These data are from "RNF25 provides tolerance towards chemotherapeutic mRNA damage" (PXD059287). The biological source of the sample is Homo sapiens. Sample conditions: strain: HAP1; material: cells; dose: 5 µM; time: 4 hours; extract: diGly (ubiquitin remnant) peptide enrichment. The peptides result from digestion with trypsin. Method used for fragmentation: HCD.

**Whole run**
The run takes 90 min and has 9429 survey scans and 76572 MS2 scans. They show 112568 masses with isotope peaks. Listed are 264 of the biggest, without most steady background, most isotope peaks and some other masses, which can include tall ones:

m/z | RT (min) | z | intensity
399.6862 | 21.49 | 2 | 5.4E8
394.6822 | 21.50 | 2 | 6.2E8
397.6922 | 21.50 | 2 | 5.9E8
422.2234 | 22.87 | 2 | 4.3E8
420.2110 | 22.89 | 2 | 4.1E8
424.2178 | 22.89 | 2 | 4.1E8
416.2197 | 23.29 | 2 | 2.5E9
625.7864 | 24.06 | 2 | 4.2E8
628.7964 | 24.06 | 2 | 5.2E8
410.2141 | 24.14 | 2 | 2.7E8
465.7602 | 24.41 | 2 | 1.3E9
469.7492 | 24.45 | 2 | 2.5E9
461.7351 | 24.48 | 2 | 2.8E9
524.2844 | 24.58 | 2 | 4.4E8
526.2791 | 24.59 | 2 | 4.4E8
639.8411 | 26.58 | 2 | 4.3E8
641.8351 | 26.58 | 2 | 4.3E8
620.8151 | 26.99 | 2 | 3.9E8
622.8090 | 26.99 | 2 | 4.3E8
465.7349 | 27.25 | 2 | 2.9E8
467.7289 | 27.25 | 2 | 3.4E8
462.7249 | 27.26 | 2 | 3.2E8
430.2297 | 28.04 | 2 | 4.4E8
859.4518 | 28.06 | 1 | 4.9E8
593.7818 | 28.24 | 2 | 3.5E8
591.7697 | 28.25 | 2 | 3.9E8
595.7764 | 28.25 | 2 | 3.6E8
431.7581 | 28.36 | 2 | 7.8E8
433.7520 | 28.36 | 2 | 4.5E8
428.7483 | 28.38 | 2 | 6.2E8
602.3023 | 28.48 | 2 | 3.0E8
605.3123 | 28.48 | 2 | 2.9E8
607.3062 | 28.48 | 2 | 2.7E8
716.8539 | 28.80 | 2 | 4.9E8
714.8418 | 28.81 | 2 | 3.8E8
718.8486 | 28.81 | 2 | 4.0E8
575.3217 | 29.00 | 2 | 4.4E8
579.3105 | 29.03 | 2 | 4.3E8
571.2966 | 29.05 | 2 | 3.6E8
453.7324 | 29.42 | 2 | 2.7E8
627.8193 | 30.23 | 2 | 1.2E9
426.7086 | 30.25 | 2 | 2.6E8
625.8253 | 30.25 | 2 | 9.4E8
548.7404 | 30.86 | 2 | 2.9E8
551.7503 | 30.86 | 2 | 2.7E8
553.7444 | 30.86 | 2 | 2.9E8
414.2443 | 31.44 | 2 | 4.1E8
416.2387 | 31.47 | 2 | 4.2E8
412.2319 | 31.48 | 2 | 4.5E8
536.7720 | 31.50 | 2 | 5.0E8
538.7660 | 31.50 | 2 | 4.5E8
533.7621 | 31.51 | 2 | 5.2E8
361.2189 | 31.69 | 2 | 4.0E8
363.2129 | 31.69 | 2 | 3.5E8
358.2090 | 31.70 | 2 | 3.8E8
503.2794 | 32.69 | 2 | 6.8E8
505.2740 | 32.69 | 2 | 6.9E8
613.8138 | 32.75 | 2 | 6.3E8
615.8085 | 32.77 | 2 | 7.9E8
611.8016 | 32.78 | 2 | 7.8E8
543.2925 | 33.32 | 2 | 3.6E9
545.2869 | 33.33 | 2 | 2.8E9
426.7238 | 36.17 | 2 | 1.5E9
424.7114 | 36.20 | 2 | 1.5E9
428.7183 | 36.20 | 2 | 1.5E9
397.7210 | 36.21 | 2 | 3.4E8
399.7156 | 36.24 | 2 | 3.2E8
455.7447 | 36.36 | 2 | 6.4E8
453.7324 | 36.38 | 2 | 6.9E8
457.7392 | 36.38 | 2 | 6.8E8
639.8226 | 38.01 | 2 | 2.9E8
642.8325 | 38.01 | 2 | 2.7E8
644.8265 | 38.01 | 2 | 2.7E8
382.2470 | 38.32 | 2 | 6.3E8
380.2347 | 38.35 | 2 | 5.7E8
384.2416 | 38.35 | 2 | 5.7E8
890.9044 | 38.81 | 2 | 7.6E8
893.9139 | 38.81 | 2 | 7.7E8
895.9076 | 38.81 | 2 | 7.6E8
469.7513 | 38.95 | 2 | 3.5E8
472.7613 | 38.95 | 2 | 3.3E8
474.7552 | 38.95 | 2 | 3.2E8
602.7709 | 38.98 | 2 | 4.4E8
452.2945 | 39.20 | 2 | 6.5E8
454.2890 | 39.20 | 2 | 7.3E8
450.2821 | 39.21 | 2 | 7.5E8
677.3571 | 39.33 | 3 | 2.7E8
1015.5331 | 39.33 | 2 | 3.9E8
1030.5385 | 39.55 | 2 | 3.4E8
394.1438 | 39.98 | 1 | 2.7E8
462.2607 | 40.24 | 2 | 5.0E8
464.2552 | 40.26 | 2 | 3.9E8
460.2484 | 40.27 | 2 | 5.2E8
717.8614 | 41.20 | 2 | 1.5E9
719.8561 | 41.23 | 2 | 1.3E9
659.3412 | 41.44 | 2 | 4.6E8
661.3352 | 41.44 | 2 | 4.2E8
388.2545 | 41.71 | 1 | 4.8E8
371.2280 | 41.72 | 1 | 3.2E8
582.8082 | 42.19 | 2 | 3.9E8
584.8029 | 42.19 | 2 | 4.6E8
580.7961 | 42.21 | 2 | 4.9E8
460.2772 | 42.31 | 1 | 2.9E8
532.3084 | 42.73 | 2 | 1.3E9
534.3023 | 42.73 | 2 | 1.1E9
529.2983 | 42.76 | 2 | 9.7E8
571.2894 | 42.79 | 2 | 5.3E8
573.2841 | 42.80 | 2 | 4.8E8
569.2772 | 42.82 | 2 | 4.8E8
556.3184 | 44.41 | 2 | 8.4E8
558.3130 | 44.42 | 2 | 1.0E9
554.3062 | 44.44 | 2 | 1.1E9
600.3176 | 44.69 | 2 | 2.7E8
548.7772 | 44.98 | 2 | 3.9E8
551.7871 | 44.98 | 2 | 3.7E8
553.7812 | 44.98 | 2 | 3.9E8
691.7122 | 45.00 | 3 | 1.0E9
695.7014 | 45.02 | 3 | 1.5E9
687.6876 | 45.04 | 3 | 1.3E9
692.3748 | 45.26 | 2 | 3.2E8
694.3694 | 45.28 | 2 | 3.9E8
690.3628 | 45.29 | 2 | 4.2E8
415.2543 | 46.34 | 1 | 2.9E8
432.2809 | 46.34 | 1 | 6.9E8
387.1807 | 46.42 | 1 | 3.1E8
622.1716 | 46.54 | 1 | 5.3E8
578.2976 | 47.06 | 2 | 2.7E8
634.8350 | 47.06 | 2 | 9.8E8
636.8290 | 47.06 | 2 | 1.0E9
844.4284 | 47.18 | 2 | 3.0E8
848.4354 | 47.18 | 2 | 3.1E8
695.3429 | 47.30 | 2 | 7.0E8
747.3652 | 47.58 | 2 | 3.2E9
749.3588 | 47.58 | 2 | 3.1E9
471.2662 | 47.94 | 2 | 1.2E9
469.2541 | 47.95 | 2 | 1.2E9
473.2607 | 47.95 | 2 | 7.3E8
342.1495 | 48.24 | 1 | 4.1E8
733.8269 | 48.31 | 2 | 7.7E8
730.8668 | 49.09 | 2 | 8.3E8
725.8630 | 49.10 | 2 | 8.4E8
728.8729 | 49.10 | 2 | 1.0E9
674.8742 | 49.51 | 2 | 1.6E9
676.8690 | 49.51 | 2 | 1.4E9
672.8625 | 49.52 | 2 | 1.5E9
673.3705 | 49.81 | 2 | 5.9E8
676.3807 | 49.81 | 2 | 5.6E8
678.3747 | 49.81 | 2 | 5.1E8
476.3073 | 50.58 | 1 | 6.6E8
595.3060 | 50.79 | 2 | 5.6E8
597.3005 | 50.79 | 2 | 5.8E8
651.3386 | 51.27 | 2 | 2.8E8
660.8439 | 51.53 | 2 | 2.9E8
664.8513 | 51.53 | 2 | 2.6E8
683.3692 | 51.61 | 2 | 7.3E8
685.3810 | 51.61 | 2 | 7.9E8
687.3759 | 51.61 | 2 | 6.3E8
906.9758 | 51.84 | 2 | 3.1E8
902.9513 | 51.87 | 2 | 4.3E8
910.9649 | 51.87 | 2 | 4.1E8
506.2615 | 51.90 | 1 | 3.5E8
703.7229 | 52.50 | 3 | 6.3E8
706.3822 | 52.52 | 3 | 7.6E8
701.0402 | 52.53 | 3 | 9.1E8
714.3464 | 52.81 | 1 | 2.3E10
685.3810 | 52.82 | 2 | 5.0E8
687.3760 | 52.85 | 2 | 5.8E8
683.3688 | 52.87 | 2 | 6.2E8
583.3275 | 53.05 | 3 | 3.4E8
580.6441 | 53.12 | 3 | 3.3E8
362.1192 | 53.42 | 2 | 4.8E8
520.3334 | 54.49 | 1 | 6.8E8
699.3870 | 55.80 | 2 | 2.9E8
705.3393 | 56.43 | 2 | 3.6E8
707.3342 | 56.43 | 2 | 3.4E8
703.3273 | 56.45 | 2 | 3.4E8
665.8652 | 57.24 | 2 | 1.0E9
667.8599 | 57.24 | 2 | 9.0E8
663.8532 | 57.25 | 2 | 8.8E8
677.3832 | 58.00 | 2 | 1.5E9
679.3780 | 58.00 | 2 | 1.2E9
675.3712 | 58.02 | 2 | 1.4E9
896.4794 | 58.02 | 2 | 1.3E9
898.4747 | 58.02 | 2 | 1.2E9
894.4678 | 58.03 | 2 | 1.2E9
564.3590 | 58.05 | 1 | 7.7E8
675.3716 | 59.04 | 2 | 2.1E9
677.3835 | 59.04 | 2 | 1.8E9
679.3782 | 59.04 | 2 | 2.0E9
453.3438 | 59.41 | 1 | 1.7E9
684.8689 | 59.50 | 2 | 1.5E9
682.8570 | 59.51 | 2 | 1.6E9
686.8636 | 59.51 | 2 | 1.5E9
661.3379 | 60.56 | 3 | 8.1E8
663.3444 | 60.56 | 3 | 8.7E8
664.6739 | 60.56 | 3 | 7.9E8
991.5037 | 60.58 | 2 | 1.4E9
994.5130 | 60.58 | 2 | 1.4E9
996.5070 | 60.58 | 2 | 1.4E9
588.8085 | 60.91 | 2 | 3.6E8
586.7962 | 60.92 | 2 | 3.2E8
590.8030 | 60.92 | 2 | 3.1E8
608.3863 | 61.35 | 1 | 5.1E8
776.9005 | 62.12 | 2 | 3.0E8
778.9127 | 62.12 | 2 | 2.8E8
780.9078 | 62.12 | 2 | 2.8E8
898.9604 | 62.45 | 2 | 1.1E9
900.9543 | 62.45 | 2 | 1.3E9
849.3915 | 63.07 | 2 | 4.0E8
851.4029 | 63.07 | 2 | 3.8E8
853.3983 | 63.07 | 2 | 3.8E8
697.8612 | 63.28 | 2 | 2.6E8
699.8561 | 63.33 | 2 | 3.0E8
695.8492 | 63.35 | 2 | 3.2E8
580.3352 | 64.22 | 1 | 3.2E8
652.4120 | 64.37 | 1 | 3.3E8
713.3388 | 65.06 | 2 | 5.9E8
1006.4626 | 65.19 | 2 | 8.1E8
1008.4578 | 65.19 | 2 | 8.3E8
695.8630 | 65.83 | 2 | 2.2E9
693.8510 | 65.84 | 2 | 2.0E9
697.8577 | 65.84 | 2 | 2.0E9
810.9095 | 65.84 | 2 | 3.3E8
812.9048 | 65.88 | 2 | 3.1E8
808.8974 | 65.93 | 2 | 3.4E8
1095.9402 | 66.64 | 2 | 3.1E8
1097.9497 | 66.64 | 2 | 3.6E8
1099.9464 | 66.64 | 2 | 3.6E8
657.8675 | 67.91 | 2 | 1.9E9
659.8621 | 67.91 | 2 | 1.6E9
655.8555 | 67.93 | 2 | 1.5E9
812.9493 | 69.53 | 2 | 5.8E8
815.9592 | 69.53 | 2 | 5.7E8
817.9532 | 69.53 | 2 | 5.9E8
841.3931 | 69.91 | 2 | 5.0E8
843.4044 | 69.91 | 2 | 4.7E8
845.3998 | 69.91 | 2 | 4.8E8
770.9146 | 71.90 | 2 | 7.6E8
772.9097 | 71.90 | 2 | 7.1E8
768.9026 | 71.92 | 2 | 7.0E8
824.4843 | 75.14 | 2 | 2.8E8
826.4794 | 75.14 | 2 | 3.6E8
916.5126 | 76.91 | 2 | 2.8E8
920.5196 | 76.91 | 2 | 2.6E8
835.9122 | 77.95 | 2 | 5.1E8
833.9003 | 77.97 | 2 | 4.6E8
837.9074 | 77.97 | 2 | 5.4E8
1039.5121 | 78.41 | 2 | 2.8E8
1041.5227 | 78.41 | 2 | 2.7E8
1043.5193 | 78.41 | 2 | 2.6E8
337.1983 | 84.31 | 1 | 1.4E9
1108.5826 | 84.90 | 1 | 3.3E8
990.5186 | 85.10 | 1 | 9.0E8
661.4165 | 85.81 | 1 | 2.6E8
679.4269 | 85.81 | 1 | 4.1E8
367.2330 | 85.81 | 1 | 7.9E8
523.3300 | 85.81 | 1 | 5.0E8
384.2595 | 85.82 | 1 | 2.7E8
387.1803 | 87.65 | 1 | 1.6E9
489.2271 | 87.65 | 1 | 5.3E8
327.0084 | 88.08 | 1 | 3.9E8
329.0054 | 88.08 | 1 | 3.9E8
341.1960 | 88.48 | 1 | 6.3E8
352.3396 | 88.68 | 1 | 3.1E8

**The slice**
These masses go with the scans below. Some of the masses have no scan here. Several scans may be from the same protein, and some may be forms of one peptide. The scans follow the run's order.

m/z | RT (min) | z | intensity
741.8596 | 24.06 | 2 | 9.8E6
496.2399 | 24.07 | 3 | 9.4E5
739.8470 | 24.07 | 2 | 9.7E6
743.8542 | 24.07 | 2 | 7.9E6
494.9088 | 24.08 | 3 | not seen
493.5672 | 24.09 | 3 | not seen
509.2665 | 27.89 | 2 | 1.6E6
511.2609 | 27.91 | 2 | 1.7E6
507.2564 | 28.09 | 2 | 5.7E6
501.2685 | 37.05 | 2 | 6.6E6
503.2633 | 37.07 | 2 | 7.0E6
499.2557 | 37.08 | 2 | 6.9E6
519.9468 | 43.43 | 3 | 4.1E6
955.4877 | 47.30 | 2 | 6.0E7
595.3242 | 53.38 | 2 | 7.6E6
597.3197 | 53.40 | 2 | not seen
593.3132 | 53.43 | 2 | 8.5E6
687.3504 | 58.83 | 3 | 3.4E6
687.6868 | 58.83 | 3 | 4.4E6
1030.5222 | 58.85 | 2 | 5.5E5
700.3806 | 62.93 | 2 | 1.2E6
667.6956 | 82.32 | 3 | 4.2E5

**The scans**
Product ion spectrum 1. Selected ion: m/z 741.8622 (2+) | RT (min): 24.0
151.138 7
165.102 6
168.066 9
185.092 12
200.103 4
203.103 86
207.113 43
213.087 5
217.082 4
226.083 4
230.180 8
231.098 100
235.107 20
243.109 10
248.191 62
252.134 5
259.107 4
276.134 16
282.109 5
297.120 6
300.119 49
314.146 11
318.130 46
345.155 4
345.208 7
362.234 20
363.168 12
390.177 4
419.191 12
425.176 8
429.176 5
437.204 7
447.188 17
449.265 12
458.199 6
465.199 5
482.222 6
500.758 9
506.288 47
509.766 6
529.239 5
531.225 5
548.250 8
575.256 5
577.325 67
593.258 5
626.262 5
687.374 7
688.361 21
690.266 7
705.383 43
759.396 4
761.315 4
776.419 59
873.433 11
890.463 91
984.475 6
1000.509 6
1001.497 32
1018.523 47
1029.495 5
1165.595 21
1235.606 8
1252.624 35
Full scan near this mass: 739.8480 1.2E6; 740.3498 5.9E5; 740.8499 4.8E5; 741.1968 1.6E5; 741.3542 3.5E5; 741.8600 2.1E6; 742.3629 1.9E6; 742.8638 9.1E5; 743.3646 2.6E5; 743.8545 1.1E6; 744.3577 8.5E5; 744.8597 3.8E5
Annotation: 231.098 [b2]; 890.463 [y9]; 203.103 [a2]; 577.325 [y6]; 248.191 [y2]; 776.419 [y8]; 300.119 [b3-H2O]; 506.288 [y5]; 1018.523 [y10]; 318.130 [b3]; 207.113 [internal SF-CO]; 705.383 [y7]; 1252.624 [y12]; 1001.497 [y10-NH3]; 688.361 [y7-NH3]; 1165.595 [y11]; 235.107 [internal SF]; 362.234 [y3]; 447.188 [b4-H2O]; 276.134 [internal FQ]; 449.265 [y4]; 363.168 [internal SFQ]; 873.433 [y9-NH3]; 314.146 [internal QNA]; 243.109 [internal QN]; 500.758 [y10-H2O^2]; 230.180 [y2-H2O]; 1235.606 [y12-NH3]; 151.138 [y1]; 345.208 [y3-NH3]; 437.204 [a4]; 687.374 [y7-H2O]; 509.766 [y10^2]; 1000.509 [y10-H2O]; 593.258 [b5]; 213.087 [b2-H2O]; 465.199 [b4]; 345.155 [internal SFQ-H2O]; 217.082 [internal ES]; 759.396 [y8-NH3]; 390.177 [internal FQN]; 200.103 [internal AQ]; 761.315 [b7-NH3]
Rank 1: TESFQNAQAGSNPK(+4.03) (confidence 0.99)

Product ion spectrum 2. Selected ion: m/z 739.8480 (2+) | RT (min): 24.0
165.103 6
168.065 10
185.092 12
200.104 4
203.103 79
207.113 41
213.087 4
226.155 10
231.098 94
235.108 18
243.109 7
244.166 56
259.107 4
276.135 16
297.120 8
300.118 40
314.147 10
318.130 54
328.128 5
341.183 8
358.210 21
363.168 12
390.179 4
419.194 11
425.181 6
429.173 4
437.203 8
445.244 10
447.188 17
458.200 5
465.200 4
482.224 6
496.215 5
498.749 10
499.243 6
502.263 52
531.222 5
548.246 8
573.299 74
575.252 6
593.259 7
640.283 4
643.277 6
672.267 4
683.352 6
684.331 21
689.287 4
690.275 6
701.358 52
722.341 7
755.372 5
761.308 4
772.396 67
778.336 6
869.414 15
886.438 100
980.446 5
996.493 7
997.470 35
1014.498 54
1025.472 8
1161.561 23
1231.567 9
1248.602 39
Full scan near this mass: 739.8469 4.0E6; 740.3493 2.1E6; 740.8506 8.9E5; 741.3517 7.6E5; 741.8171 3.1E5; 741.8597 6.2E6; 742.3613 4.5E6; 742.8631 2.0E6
Compared with scan 1, this peptide measures about 4.03 Da lighter. Recurring here: that scan's b2, b3, b4 and b5. Shifted by that mass: scan 1's y2 to 244.166, y3 to 358.210, y4 to 445.244, y5 to 502.263, y6 to 573.299.
Annotation: 886.438 [y9]; 231.098 [b2]; 203.103 [a2]; 573.299 [y6]; 772.396 [y8]; 244.166 [y2]; 1014.498 [y10]; 318.130 [b3]; 502.263 [y5]; 701.358 [y7]; 207.113 [internal SF-CO]; 300.118 [b3-H2O]; 1248.602 [y12]; 997.470 [y10-NH3]; 1161.561 [y11]; 684.331 [y7-NH3]; 358.210 [y3]; 235.108 [internal SF]; 447.188 [b4-H2O]; 276.135 [internal FQ]; 869.414 [y9-NH3]; 363.168 [internal SFQ]; 445.244 [y4]; 226.155 [y2-H2O]; 498.749 [y10-H2O^2]; 314.147 [internal QNA]; 1231.567 [y12-NH3]; 341.183 [y3-NH3]; 437.203 [a4]; 996.493 [y10-H2O]; 593.259 [b5]; 243.109 [internal QN]; 683.352 [y7-H2O]; 690.275 [b6-NH3]; 778.336 [b7]; 575.252 [b5-H2O]; 499.243 [y10-NH3^2]; 755.372 [y8-NH3]; 213.087 [b2-H2O]; 761.308 [b7-NH3]; 465.200 [b4]; 390.179 [internal FQN]; 689.287 [b6-H2O]; 200.104 [internal AQ]
Rank 1: TESFQNAQAGSNPK (confidence 0.99)

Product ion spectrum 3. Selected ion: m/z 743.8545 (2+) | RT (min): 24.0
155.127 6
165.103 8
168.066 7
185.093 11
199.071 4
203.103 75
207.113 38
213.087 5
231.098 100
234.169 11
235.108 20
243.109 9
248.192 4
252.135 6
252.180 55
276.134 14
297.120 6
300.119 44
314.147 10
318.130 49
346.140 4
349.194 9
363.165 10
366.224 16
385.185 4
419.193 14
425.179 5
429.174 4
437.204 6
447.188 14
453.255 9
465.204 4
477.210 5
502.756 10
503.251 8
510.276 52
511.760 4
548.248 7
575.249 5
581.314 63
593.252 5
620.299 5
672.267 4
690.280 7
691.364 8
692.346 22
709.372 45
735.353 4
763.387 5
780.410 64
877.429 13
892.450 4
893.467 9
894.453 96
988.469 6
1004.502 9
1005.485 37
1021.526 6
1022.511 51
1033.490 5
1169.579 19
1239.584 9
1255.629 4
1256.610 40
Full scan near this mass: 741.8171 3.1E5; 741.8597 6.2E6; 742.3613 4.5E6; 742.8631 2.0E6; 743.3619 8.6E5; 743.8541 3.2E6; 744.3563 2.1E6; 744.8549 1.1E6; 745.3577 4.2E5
Compared with scan 2, this peptide measures about 8.01 Da heavier. Recurring here: that scan's b2, b3 and b5. Moved by the same mass: that scan's y2 to 252.180, y3 to 366.224, y4 to 453.255, y5 to 510.276, y6 to 581.314.
Annotation: 231.098 [b2]; 894.453 [y9]; 203.103 [a2]; 780.410 [y8]; 581.314 [y6]; 252.180 [y2]; 510.276 [y5]; 1022.511 [y10]; 318.130 [b3]; 709.372 [y7]; 300.119 [b3-H2O]; 1256.610 [y12]; 207.113 [internal SF-CO]; 1005.485 [y10-NH3]; 692.346 [y7-NH3]; 235.108 [internal SF]; 1169.579 [y11]; 366.224 [y3]; 447.188 [b4-H2O]; 276.134 [internal FQ]; 877.429 [y9-NH3]; 234.169 [y2-H2O]; 314.147 [internal QNA]; 363.165 [internal SFQ]; 502.756 [y10-H2O^2]; 1239.584 [y12-NH3]; 243.109 [internal QN]; 1004.502 [y10-H2O]; 349.194 [y3-NH3]; 453.255 [y4]; 691.364 [y7-H2O]; 503.251 [y10-NH3^2]; 690.280 [b6-NH3]; 155.127 [y1]; 763.387 [y8-NH3]; 477.210 [internal SFQN]; 213.087 [b2-H2O]; 593.252 [b5]; 575.249 [b5-H2O]; 620.299 [y12-NH3^2]; 385.185 [internal NAQA]; 511.760 [y10^2]
Rank 1: TESFQNAQAGSNPK(+8.01) (confidence 0.99)

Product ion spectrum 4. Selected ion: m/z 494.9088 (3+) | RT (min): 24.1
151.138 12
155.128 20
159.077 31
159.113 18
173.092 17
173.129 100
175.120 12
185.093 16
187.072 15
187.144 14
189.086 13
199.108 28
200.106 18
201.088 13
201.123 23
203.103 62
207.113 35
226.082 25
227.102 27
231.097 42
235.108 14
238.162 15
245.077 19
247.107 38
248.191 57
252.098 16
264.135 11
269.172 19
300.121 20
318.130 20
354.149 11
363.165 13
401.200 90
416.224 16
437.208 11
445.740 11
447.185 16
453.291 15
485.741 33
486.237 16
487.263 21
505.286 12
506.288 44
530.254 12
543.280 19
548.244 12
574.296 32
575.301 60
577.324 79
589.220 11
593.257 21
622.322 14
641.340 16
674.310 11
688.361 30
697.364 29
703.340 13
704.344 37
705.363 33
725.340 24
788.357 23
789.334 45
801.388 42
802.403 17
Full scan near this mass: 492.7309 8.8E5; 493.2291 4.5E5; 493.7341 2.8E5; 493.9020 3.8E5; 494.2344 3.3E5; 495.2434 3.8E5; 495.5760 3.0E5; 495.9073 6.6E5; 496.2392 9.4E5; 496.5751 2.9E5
Same neutral mass as scan 1, in a different charge state and at about the same time. Recurring here: that scan's b2, b3, b5, y1, y2, y5 and y6.
Annotation: 577.324 [y6]; 203.103 [a2]; 248.191 [y2]; 506.288 [y5]; 231.097 [b2]; 574.296 [y11-H2O^2]; 688.361 [y7-NH3]; 593.257 [b5]; 300.121 [b3-H2O]; 318.130 [b3]; 447.185 [b4-H2O]; 363.165 [internal SFQ]; 151.138 [y1]; 445.740 [y9^2]
Rank 1: TESFQNAQAGSNPK(+4.03) (confidence 0.99)

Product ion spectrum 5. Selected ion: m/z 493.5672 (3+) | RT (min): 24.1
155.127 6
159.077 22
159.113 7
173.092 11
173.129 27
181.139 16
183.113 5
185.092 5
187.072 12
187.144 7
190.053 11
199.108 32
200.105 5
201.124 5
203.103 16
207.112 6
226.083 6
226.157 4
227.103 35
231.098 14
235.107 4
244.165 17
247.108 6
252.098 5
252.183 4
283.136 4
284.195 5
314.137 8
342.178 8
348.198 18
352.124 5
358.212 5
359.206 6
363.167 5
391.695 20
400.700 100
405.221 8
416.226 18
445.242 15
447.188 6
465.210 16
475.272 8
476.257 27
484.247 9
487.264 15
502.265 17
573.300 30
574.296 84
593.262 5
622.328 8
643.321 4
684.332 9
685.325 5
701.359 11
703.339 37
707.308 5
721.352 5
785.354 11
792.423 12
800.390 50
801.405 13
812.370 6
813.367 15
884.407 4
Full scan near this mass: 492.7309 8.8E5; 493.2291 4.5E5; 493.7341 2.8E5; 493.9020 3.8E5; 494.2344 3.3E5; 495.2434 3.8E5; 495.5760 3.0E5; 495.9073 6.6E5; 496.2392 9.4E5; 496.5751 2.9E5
Same neutral mass as scan 2, in a different charge state and at about the same time. The peaks in common include scan 2's b2, b5, y2, y3, y4, y5, y6 and y7.
Annotation: 573.300 [y6]; 244.165 [y2]; 502.265 [y5]; 203.103 [a2]; 445.242 [y4]; 231.098 [b2]; 701.359 [y7]; 484.247 [y5-H2O]; 684.332 [y7-NH3]; 342.178 [y7-H2O^2]; 447.188 [b4-H2O]; 358.212 [y3]; 593.262 [b5]; 707.308 [b6]; 226.157 [y2-H2O]
Rank 1: TESFQNAQAGSNPK (confidence 0.99)

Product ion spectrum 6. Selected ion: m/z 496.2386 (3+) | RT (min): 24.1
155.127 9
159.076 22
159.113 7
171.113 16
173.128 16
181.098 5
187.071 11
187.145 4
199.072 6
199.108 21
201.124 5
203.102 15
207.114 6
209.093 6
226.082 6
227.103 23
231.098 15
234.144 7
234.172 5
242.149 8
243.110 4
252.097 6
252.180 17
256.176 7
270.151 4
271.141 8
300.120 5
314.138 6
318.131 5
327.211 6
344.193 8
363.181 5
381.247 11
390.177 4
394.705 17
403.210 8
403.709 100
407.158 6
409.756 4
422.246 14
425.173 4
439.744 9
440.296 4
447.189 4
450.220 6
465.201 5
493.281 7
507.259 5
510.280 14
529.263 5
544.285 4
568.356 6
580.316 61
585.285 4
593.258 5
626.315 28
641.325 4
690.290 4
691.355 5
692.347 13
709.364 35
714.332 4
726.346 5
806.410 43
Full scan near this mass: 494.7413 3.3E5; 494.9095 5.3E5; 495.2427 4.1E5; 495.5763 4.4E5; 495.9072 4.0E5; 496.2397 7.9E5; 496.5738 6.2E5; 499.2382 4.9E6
The same neutral mass as scan 3, in a different charge state and at about the same time. Recurring here: that scan's b2, b3, b5, y1, y2, y5 and y7.
Annotation: 709.364 [y7]; 252.180 [y2]; 203.102 [a2]; 231.098 [b2]; 510.280 [y5]; 692.347 [y7-NH3]; 155.127 [y1]; 271.141 [internal AQA]; 318.131 [b3]; 300.120 [b3-H2O]; 465.201 [b4]; 234.172 [y2-H2O]; 593.258 [b5]; 691.355 [y7-H2O]; 585.285 [y11^2]; 447.189 [b4-H2O]; 390.177 [internal FQN]
Rank 1: TESFQNAQAGSNPK(+8.01) (confidence 0.99)

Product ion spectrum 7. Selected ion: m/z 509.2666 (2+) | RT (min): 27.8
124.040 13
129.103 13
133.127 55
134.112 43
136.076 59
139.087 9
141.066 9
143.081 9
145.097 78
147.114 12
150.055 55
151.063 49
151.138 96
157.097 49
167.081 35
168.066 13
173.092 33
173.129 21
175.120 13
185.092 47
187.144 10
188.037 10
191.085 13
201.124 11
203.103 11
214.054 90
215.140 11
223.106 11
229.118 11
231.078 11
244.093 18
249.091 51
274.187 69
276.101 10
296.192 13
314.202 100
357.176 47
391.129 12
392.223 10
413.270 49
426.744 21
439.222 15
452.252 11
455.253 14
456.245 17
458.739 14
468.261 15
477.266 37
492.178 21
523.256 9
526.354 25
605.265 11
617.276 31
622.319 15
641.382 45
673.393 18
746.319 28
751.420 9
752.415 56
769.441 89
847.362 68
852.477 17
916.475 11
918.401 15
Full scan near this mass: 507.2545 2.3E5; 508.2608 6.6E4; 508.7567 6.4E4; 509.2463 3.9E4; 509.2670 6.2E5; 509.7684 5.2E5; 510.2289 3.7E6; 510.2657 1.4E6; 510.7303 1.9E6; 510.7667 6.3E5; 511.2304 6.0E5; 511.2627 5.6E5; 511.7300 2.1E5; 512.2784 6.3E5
Annotation: 314.202 [y2]; 151.138 [y1]; 769.441 [y6]; 136.076 [imm. Y]; 752.415 [y6-NH3]; 133.127 [y1-H2O]; 249.091 [b2]; 413.270 [y3]; 357.176 [internal QDI]; 185.092 [b2-CH4SO]; 641.382 [y5]; 134.112 [y1-NH3]; 477.266 [precursor-CH4SO^2]; 526.354 [y4]; 426.744 [y7-CH4SO^2]; 492.178 [b4]; 852.477 [y7-CH4SO]; 456.245 [internal QDIV]; 458.739 [y7^2]; 296.192 [y2-H2O]; 391.129 [internal M(+15.99)QD]; 605.265 [b5]; 231.078 [b2-H2O]; 916.475 [y7]
Rank 1: TM(+15.99)QDIVYK(+4.03) (confidence 0.99)

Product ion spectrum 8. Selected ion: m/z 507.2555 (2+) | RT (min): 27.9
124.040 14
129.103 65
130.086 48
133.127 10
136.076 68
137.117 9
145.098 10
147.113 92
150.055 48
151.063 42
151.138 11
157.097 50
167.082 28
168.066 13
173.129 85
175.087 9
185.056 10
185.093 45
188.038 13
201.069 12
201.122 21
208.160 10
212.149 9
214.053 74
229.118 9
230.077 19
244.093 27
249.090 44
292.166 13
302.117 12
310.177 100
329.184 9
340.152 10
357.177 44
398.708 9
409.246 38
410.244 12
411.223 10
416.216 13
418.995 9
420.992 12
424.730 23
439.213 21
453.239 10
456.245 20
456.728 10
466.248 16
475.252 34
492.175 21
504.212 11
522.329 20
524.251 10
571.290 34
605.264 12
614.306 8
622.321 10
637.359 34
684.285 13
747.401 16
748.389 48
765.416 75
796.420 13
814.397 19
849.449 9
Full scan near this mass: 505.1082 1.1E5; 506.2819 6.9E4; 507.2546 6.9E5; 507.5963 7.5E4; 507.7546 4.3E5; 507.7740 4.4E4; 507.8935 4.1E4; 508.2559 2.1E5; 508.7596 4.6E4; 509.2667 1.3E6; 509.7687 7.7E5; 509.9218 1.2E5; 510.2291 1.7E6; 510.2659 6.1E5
Compared with scan 7, this peptide measures about 4.02 Da lighter. The peaks in common include scan 7's b2, b4 and b5. Shifted by that mass: scan 7's y1 to 147.113, y2 to 310.177, y3 to 409.246, y4 to 522.329, y5 to 637.359.
Annotation: 310.177 [y2]; 147.113 [y1]; 765.416 [y6]; 136.076 [imm. Y]; 129.103 [y1-H2O]; 130.086 [y1-NH3]; 748.389 [y6-NH3]; 185.093 [b2-CH4SO]; 357.177 [internal QDI]; 249.090 [b2]; 409.246 [y3]; 637.359 [y5]; 475.252 [precursor-CH4SO^2]; 424.730 [y7-CH4SO^2]; 492.175 [b4]; 456.245 [internal QDIV]; 522.329 [y4]; 747.401 [y6-H2O]; 292.166 [y2-H2O]; 605.264 [b5]; 504.212 [internal M(+15.99)QDI]; 456.728 [y7^2]
Rank 1: TM(+15.99)QDIVYK (confidence 0.99)

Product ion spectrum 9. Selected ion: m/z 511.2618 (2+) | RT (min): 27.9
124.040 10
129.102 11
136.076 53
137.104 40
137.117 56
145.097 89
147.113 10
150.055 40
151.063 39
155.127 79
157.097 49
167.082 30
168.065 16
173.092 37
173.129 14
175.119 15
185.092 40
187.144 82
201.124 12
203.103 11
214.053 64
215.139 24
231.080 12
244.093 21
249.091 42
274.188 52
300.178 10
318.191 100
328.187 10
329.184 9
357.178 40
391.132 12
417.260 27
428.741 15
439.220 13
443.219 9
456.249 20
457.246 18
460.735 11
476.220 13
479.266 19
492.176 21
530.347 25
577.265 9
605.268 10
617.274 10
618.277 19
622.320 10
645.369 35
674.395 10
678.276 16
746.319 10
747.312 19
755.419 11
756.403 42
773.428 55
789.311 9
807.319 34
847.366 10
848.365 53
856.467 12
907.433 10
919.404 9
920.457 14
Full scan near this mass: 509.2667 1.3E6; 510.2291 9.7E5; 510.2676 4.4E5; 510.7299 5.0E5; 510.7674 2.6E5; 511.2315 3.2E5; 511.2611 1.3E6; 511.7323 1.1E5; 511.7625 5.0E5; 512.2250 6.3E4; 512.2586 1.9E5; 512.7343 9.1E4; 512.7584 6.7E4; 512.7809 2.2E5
Relative to scan 8, the neutral mass is about 8.01 Da heavier. Shared peaks include that scan's b2, b4 and b5. Moved by the same mass: that scan's y1 to 155.127, y2 to 318.191, y3 to 417.260, y4 to 530.347, y5 to 645.369.
Annotation: 318.191 [y2]; 155.127 [y1]; 137.117 [y1-H2O]; 773.428 [y6]; 136.076 [imm. Y]; 756.403 [y6-NH3]; 249.091 [b2]; 357.178 [internal QDI]; 185.092 [b2-CH4SO]; 645.369 [y5]; 417.260 [y3]; 530.347 [y4]; 492.176 [b4]; 456.249 [internal QDIV]; 920.457 [y7]; 391.132 [internal M(+15.99)QD]; 856.467 [y7-CH4SO]; 231.080 [b2-H2O]; 755.419 [y6-H2O]; 460.735 [y7^2]; 605.268 [b5]; 328.187 [internal DIV]; 300.178 [y2-H2O]; 577.265 [a5]
Rank 1: TM(+15.99)QDIVYK(+8.01) (confidence 0.99)

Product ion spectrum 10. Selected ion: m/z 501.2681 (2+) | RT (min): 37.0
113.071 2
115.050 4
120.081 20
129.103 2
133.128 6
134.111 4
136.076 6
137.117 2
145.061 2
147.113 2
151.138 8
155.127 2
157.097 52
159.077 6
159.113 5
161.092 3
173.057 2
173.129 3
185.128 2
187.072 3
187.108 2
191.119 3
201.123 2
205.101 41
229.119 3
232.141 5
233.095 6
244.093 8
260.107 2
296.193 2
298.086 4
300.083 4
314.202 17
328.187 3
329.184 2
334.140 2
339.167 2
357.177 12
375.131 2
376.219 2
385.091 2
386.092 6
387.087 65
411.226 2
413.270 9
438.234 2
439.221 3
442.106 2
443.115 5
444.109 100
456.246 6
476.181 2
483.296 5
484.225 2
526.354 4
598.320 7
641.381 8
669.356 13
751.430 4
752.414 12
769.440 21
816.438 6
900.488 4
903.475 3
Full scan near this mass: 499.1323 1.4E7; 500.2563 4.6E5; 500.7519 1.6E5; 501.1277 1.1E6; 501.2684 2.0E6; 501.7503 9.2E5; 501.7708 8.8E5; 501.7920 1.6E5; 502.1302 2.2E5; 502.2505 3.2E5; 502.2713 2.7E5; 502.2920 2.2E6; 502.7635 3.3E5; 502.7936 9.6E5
Relative to scan 7, the neutral mass is about 16.00 Da lighter. Shared peaks include scan 7's y1, y2, y3, y4, y5 and y6. Shifted by that mass: that scan's b2 to 233.095, b4 to 476.181, y7 to 900.488.
Annotation: 205.101 [a2]; 769.440 [y6]; 314.202 [y2]; 752.414 [y6-NH3]; 357.177 [internal QDI]; 413.270 [y3]; 151.138 [y1]; 641.381 [y5]; 456.246 [internal QDIV]; 133.128 [y1-H2O]; 233.095 [b2]; 136.076 [imm. Y]; 526.354 [y4]; 751.430 [y6-H2O]; 134.111 [y1-NH3]; 900.488 [y7]; 328.187 [internal DIV]; 376.219 [y6-H2O^2]; 375.131 [internal MQD]; 296.193 [y2-H2O]; 476.181 [b4]
Rank 1: TMQDIVYK(+4.03) (confidence 0.99)

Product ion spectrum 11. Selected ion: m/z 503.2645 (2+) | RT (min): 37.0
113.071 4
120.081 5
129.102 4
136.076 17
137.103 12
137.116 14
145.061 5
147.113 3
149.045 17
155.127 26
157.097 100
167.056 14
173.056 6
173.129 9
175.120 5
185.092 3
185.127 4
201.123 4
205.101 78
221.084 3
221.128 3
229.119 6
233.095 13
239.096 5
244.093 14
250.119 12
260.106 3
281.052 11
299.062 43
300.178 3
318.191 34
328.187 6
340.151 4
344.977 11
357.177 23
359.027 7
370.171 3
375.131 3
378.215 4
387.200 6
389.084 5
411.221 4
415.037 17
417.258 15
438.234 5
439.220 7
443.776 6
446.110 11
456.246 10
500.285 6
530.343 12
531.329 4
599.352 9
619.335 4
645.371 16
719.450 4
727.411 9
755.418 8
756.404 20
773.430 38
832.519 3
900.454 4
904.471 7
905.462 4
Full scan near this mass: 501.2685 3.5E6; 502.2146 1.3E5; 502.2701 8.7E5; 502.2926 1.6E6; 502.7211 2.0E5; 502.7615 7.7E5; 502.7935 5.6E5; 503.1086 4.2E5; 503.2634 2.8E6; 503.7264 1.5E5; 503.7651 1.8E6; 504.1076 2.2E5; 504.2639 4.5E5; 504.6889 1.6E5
Relative to scan 9, this peptide measures about 15.99 Da lighter. The peaks in common include scan 9's y1, y2, y3, y4, y5 and y6. Moved by the same mass: that scan's b2 to 233.095, y7 to 904.471.
Annotation: 205.101 [a2]; 773.430 [y6]; 318.191 [y2]; 155.127 [y1]; 357.177 [internal QDI]; 756.404 [y6-NH3]; 136.076 [imm. Y]; 645.371 [y5]; 417.258 [y3]; 137.116 [y1-H2O]; 233.095 [b2]; 530.343 [y4]; 456.246 [internal QDIV]; 755.418 [y6-H2O]; 904.471 [y7]; 328.187 [internal DIV]; 378.215 [y6-H2O^2]; 375.131 [internal MQD]; 300.178 [y2-H2O]
Rank 1: TMQDIVYK(+8.01) (confidence 0.99)

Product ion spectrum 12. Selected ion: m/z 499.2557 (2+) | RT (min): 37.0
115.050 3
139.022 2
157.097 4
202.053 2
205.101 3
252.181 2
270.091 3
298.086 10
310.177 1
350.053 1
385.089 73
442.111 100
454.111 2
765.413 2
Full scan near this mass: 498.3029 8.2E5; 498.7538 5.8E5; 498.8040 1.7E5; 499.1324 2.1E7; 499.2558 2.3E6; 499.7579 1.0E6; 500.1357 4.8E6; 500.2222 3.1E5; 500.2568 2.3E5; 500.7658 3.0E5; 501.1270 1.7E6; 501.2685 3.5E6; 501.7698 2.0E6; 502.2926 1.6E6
Annotation: 205.101 [a2]; 765.413 [y6]; 310.177 [y2]
Rank 1: TMQDIVYK (confidence 0.90)

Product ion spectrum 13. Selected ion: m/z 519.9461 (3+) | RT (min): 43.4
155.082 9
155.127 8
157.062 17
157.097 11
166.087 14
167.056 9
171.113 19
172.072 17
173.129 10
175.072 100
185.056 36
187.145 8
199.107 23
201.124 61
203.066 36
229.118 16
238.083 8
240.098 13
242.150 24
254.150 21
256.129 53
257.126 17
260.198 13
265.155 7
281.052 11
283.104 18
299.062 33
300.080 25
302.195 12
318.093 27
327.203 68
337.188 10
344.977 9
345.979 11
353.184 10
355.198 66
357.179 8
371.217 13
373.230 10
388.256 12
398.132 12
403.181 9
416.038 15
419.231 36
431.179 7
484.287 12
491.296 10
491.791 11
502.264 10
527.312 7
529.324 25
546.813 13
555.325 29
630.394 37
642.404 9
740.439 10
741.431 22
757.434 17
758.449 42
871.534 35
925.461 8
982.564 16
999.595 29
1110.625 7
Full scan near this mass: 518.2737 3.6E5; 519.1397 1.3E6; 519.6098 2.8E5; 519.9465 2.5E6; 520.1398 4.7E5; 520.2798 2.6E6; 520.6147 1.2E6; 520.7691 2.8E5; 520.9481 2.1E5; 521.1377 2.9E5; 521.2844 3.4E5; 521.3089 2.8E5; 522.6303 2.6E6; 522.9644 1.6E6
Annotation: 175.072 [a2]; 758.449 [y5]; 630.394 [y4]; 203.066 [b2]; 185.056 [b2-H2O]; 871.534 [y6]; 999.595 [y7]; 318.093 [b3]; 300.080 [b3-H2O]; 741.431 [y5-NH3]; 982.564 [y7-NH3]; 260.198 [y2]; 371.217 [y5-NH3^2]; 484.287 [internal LQK(+114.04)]; 388.256 [y3]; 491.791 [y7-NH3^2]; 403.181 [a4]; 357.179 [internal DIQ]; 1110.625 [y8-NH3]; 431.179 [b4]
Rank 1: DSDIQQLQK(+114.04)QLK (confidence 0.99)

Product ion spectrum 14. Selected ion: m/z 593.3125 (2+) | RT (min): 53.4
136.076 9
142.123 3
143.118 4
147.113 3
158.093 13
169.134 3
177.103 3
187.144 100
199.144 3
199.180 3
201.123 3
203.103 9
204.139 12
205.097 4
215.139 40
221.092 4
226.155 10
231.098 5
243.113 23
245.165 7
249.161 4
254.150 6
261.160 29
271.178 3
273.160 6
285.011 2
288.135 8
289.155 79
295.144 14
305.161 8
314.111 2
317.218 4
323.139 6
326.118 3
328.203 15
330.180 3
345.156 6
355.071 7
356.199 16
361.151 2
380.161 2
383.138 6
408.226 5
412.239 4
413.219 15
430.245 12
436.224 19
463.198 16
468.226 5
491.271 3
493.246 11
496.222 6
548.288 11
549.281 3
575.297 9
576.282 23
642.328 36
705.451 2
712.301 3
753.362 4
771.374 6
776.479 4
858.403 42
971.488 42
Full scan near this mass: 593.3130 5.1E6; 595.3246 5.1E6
Annotation: 187.144 [a2]; 858.403 [y7]; 971.488 [y8]; 215.139 [b2]; 642.328 [y5]; 496.222 [internal PC[+125.0477]GI]; 383.138 [internal PC[+125.0477]G]; 771.374 [y6]; 753.362 [y6-H2O]; 317.218 [y3]; 147.113 [y1]
Rank 1: TLISEPC[+125.0477]GIK (confidence 0.90)

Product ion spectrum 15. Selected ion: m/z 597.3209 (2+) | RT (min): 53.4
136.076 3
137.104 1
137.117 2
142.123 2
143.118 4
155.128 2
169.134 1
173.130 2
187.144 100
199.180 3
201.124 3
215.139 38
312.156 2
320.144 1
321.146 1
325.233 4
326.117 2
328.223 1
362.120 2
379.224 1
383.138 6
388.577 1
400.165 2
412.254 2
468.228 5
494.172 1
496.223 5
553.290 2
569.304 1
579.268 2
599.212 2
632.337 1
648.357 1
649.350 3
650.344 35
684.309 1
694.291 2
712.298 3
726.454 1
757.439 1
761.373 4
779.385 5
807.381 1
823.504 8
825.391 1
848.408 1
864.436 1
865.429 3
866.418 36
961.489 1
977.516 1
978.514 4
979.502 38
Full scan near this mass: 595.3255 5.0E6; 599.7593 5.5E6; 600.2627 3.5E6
Relative to scan 14, the neutral mass is about 8.02 Da heavier. Shared peaks include scan 14's b2. Shifted by that mass: that scan's y1 to 155.128, y3 to 325.233, y5 to 650.344, y6 to 779.385, y7 to 866.418.
Annotation: 187.144 [a2]; 979.502 [y8]; 215.139 [b2]; 866.418 [y7]; 650.344 [y5]; 383.138 [internal PC[+125.0477]G]; 496.223 [internal PC[+125.0477]GI]; 779.385 [y6]; 761.373 [y6-H2O]; 325.233 [y3]; 201.124 [internal IS]; 173.130 [internal IS-CO]; 155.128 [y1]; 553.290 [y4]; 326.117 [internal PC[+125.0477]]; 137.117 [y1-H2O]; 961.489 [y8-H2O]; 328.223 [b3]; 848.408 [y7-H2O]
Rank 1: TLISEPC[+125.0477]GIK[+8.0142] (confidence 0.90)

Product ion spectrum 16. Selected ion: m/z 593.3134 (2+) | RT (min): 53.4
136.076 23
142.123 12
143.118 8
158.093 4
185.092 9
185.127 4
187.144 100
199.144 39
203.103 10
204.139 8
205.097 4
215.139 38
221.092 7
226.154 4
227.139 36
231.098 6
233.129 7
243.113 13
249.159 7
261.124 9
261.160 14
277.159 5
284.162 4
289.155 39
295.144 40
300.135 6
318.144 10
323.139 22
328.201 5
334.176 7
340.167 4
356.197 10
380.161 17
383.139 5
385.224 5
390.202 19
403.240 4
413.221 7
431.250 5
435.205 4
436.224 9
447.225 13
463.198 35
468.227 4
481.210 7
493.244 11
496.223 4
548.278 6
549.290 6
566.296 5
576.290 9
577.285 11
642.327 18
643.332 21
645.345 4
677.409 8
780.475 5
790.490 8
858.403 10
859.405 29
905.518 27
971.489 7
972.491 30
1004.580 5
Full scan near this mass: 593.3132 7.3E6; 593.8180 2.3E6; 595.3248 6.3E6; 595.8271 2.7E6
Same precursor as scan 14 and at about the same time. Shared peaks include scan 14's b2, y5, y7 and y8.
Annotation: 187.144 [a2]; 215.139 [b2]; 642.327 [y5]; 858.403 [y7]; 971.489 [y8]
Rank 1: TLISEPC[+125.0477]GIK (confidence 0.90)

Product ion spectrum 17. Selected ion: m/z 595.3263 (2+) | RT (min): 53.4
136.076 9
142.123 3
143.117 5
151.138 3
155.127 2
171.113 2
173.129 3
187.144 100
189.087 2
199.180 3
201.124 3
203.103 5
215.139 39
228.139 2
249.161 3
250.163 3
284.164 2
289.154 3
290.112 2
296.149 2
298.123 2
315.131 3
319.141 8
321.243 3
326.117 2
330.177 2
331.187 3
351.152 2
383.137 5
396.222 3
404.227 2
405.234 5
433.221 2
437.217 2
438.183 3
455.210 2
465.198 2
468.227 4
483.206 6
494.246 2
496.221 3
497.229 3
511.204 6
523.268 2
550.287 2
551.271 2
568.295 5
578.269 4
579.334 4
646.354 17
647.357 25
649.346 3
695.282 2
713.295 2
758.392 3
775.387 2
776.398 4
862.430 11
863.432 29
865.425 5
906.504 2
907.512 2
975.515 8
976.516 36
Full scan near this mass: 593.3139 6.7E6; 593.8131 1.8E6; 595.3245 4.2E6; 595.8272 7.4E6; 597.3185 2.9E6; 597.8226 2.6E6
Compared with scan 16, this peptide measures about 4.03 Da heavier. The peaks in common include scan 16's b2. Shifted by that mass: that scan's y5 to 646.354, y7 to 862.430, y8 to 975.515.
Annotation: 187.144 [a2]; 215.139 [b2]; 646.354 [y5]; 862.430 [y7]; 975.515 [y8]; 143.117 [internal GI-CO]; 383.137 [internal PC[+125.0477]G]; 151.138 [y1]; 321.243 [y3]; 201.124 [internal IS]; 496.221 [internal PC[+125.0477]GI]; 173.129 [internal IS-CO]; 326.117 [internal PC[+125.0477]]; 298.123 [internal PC[+125.0477]-CO]; 171.113 [internal GI]
Rank 1: TLISEPC[+125.0477]GIK[+4.0251] (confidence 0.60)

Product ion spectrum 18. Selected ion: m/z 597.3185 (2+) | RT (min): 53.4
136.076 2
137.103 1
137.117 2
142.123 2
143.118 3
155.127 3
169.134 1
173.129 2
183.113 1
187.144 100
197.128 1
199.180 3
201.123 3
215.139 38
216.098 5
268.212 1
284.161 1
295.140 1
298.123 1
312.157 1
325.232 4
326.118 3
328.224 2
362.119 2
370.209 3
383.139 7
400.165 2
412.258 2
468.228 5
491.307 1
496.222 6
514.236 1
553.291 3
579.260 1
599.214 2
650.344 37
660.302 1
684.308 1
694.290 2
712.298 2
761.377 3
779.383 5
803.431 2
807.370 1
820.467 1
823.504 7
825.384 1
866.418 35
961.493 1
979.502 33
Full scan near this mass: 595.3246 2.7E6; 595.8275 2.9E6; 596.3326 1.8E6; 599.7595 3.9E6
The same precursor as scan 15 and at about the same time. Shared peaks include that scan's b3, y1, y3, y4, y5, y6, y7 and y8.
Annotation: 187.144 [a2]; 215.139 [b2]; 650.344 [y5]; 866.418 [y7]; 979.502 [y8]; 383.139 [internal PC[+125.0477]G]; 496.222 [internal PC[+125.0477]GI]; 779.383 [y6]; 325.232 [y3]; 761.377 [y6-H2O]; 201.123 [internal IS]; 155.127 [y1]; 553.291 [y4]; 326.118 [internal PC[+125.0477]]; 173.129 [internal IS-CO]; 328.224 [b3]; 137.117 [y1-H2O]; 298.123 [internal PC[+125.0477]-CO]; 961.493 [y8-H2O]; 197.128 [b2-H2O]; 268.212 [y2]; 183.113 [internal IS-H2O]
Rank 1: TLISEPC[+125.0477]GIK[+8.0142] (confidence 0.90)

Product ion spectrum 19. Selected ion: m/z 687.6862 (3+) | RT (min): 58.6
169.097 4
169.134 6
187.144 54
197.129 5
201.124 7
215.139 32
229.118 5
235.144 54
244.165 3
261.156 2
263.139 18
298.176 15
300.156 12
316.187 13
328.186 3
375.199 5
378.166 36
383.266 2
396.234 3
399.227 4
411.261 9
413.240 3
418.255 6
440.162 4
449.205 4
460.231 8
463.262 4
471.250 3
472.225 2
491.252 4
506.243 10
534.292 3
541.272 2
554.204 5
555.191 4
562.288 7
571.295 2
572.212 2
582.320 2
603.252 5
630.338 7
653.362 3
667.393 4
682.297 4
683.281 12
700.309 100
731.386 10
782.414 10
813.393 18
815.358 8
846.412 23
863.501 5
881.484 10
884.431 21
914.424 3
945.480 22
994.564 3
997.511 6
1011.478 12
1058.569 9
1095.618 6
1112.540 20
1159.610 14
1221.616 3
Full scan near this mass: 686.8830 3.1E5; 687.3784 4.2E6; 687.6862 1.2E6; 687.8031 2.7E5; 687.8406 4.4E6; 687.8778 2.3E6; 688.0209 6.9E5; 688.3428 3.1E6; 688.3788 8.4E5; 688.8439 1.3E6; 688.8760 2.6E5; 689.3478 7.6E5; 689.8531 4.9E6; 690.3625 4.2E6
Annotation: 1011.478 [y8]; 506.243 [y8^2]; 460.231 [b8-NH3^2]; 815.358 [y6]; 449.205 [y7-NH3^2]; 914.424 [y7]; 1221.616 [y10]; 244.165 [y2]; 571.295 [y4]; 472.225 [y3]
Rank 1: ADPAIK[+114.0429]EPLPVEDVC[+125.0477]PK selected as M+1 (confidence 0.60)

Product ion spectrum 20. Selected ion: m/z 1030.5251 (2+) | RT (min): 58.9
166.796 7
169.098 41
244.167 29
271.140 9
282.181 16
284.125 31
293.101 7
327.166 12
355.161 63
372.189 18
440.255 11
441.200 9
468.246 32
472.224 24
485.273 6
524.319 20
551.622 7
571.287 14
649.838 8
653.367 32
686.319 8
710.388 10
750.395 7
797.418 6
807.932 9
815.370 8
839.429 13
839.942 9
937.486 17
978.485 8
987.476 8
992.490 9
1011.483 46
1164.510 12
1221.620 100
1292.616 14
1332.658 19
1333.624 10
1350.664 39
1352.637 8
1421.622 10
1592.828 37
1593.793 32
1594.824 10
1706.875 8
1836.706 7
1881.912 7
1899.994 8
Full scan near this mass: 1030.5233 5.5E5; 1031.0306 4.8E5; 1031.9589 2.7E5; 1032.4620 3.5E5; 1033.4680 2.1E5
Annotation: 1221.620 [y10]; 355.161 [b4]; 1011.483 [y8]; 169.098 [internal PA]; 1350.664 [y11]; 468.246 [b5]; 653.367 [internal PAIK[+114.0429]E]; 284.125 [b3]; 244.167 [y2]; 472.224 [y3]; 524.319 [internal PAIK[+114.0429]]; 1332.658 [y11-H2O]; 372.189 [internal K[+114.0429]E]; 937.486 [y15^2]; 282.181 [internal PAI]; 571.287 [y4]; 839.429 [b7]; 327.166 [a4]; 710.388 [b6]; 441.200 [internal PVED]; 815.370 [y6]; 686.319 [y5]; 485.273 [internal IK[+114.0429]E]
Rank 1: ADPAIK[+114.0429]EPLPVEDVC[+125.0477]PK (confidence 0.90)

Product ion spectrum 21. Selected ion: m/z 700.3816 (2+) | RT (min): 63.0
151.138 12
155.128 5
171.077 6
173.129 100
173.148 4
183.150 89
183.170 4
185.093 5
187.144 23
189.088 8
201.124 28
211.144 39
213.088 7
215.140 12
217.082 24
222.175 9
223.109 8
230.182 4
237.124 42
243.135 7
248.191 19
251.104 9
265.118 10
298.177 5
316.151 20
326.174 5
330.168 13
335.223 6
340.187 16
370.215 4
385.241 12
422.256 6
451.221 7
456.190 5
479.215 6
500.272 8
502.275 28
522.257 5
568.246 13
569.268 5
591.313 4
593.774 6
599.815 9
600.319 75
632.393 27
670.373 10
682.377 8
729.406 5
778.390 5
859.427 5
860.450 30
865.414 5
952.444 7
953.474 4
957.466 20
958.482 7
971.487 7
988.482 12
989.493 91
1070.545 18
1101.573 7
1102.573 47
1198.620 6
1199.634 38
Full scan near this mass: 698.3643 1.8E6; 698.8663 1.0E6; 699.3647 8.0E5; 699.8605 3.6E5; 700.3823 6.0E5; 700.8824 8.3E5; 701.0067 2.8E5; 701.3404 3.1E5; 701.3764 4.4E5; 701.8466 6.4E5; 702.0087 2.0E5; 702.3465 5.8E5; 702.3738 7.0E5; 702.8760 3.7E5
Annotation: 173.129 [a2]; 989.493 [y8]; 183.150 [internal IP-CO]; 600.319 [y10^2]; 1102.573 [y9]; 211.144 [internal IP]; 1199.634 [y10]; 860.450 [y7]; 201.124 [b2]; 632.393 [y6]; 248.191 [y2]; 340.187 [internal PLE]; 568.246 [internal PLEC[+125.0477]]; 215.140 [internal LE-CO]; 151.138 [y1]; 971.487 [y8-H2O]; 243.135 [internal LE]; 335.223 [y3]; 422.256 [y4]; 298.177 [b3]; 185.093 [internal SP]; 865.414 [b7]; 230.182 [y2-H2O]; 591.313 [y10-H2O^2]
Rank 1: SIPLEC[+125.0477]PLSSPK[+4.0251] (confidence 0.90)

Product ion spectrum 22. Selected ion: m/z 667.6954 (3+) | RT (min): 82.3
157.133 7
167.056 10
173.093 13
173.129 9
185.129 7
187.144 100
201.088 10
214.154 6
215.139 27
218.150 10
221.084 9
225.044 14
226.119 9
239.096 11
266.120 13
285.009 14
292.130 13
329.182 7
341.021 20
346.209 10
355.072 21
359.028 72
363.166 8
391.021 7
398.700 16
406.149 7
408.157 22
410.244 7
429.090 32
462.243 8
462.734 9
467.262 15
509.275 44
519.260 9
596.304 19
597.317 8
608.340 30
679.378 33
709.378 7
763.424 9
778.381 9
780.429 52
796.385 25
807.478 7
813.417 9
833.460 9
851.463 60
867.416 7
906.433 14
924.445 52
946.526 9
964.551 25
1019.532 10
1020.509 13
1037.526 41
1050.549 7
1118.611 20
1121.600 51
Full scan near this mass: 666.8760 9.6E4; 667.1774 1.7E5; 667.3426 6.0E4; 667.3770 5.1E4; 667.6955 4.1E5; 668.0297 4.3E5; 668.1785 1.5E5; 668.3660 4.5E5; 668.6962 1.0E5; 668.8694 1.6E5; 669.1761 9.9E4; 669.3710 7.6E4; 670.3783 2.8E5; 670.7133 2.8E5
Annotation: 851.463 [y8]; 924.445 [b7]; 780.429 [y7]; 509.275 [y4]; 1037.526 [b8]; 679.378 [y6]; 608.340 [y5]; 796.385 [b6]; 964.551 [y9]; 596.304 [b4]; 398.700 [b6^2]; 467.262 [b3]; 906.433 [b7-H2O]; 292.130 [internal YQ]; 173.093 [internal AT]; 1020.509 [b8-NH3]; 218.150 [y2]; 201.088 [internal EA]; 346.209 [y3]; 519.260 [b8^2]; 833.460 [y8-H2O]; 946.526 [y9-H2O]; 778.381 [b6-H2O]; 363.166 [internal YQA]; 185.129 [internal LA]; 329.182 [y3-NH3]; 157.133 [internal LA-CO]
Rank 1: (-17.03)-QLK(+114.04)EAEQILATAVYQAK (confidence 0.99)

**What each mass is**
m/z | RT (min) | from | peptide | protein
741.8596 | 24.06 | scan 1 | TESFQNAQAGSNPK(+4.03) | AKAP1
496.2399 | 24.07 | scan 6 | TESFQNAQAGSNPK(+8.01) | AKAP1
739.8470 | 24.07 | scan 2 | TESFQNAQAGSNPK | AKAP1
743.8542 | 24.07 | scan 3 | TESFQNAQAGSNPK(+8.01) | AKAP1
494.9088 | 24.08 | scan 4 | TESFQNAQAGSNPK(+4.03) | AKAP1
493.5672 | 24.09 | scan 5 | TESFQNAQAGSNPK | AKAP1
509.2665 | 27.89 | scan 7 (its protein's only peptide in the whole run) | TM(+15.99)QDIVYK(+4.03) | PCGF3 (rests on one peptide)
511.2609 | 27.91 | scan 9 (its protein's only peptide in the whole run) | TM(+15.99)QDIVYK(+8.01) | PCGF3 (rests on one peptide)
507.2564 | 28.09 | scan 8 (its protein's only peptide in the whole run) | TM(+15.99)QDIVYK | PCGF3 (rests on one peptide)
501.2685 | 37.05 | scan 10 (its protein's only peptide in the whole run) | TMQDIVYK(+4.03) | PCGF3 (rests on one peptide)
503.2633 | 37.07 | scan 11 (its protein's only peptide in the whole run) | TMQDIVYK(+8.01) | PCGF3 (rests on one peptide)
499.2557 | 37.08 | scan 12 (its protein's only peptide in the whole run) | TMQDIVYK | PCGF3 (rests on one peptide)
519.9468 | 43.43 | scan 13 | DSDIQQLQK(+114.04)QLK | MED4
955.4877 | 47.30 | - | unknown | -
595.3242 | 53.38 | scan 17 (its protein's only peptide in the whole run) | TLISEPC[+125.0477]GIK[+4.0251] (uncertain) | PRMT3, if the peptide is right (rests on one peptide)
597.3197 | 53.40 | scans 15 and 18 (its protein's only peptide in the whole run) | TLISEPC[+125.0477]GIK[+8.0142] | PRMT3 (rests on one peptide)
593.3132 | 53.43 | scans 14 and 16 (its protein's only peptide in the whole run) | TLISEPC[+125.0477]GIK | PRMT3 (rests on one peptide)
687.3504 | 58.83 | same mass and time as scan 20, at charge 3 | ADPAIK[+114.0429]EPLPVEDVC[+125.0477]PK | AKAP1
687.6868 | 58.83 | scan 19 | ADPAIK[+114.0429]EPLPVEDVC[+125.0477]PK selected as M+1 (uncertain) | AKAP1, if the peptide is right
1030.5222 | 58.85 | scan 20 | ADPAIK[+114.0429]EPLPVEDVC[+125.0477]PK | AKAP1
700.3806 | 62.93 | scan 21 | SIPLEC[+125.0477]PLSSPK[+4.0251] | AKAP1
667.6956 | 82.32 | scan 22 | (-17.03)-QLK(+114.04)EAEQILATAVYQAK | MED4

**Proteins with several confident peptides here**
- Scans 1, 2, 3, 4, 5, 6, 20 and 21: 3 peptides of A-kinase anchor protein 1, mitochondrial (AKAP1, Q92667). These scans cover residues 50-66, 142-153 and 590-603 of its 903 residues. Scan 19 may belong here too.
- Scans 13 and 22: 2 peptides of Mediator of RNA polymerase II transcription subunit 4 (MED4, Q9NPJ6). These scans cover residues 104-129 of its 270 residues.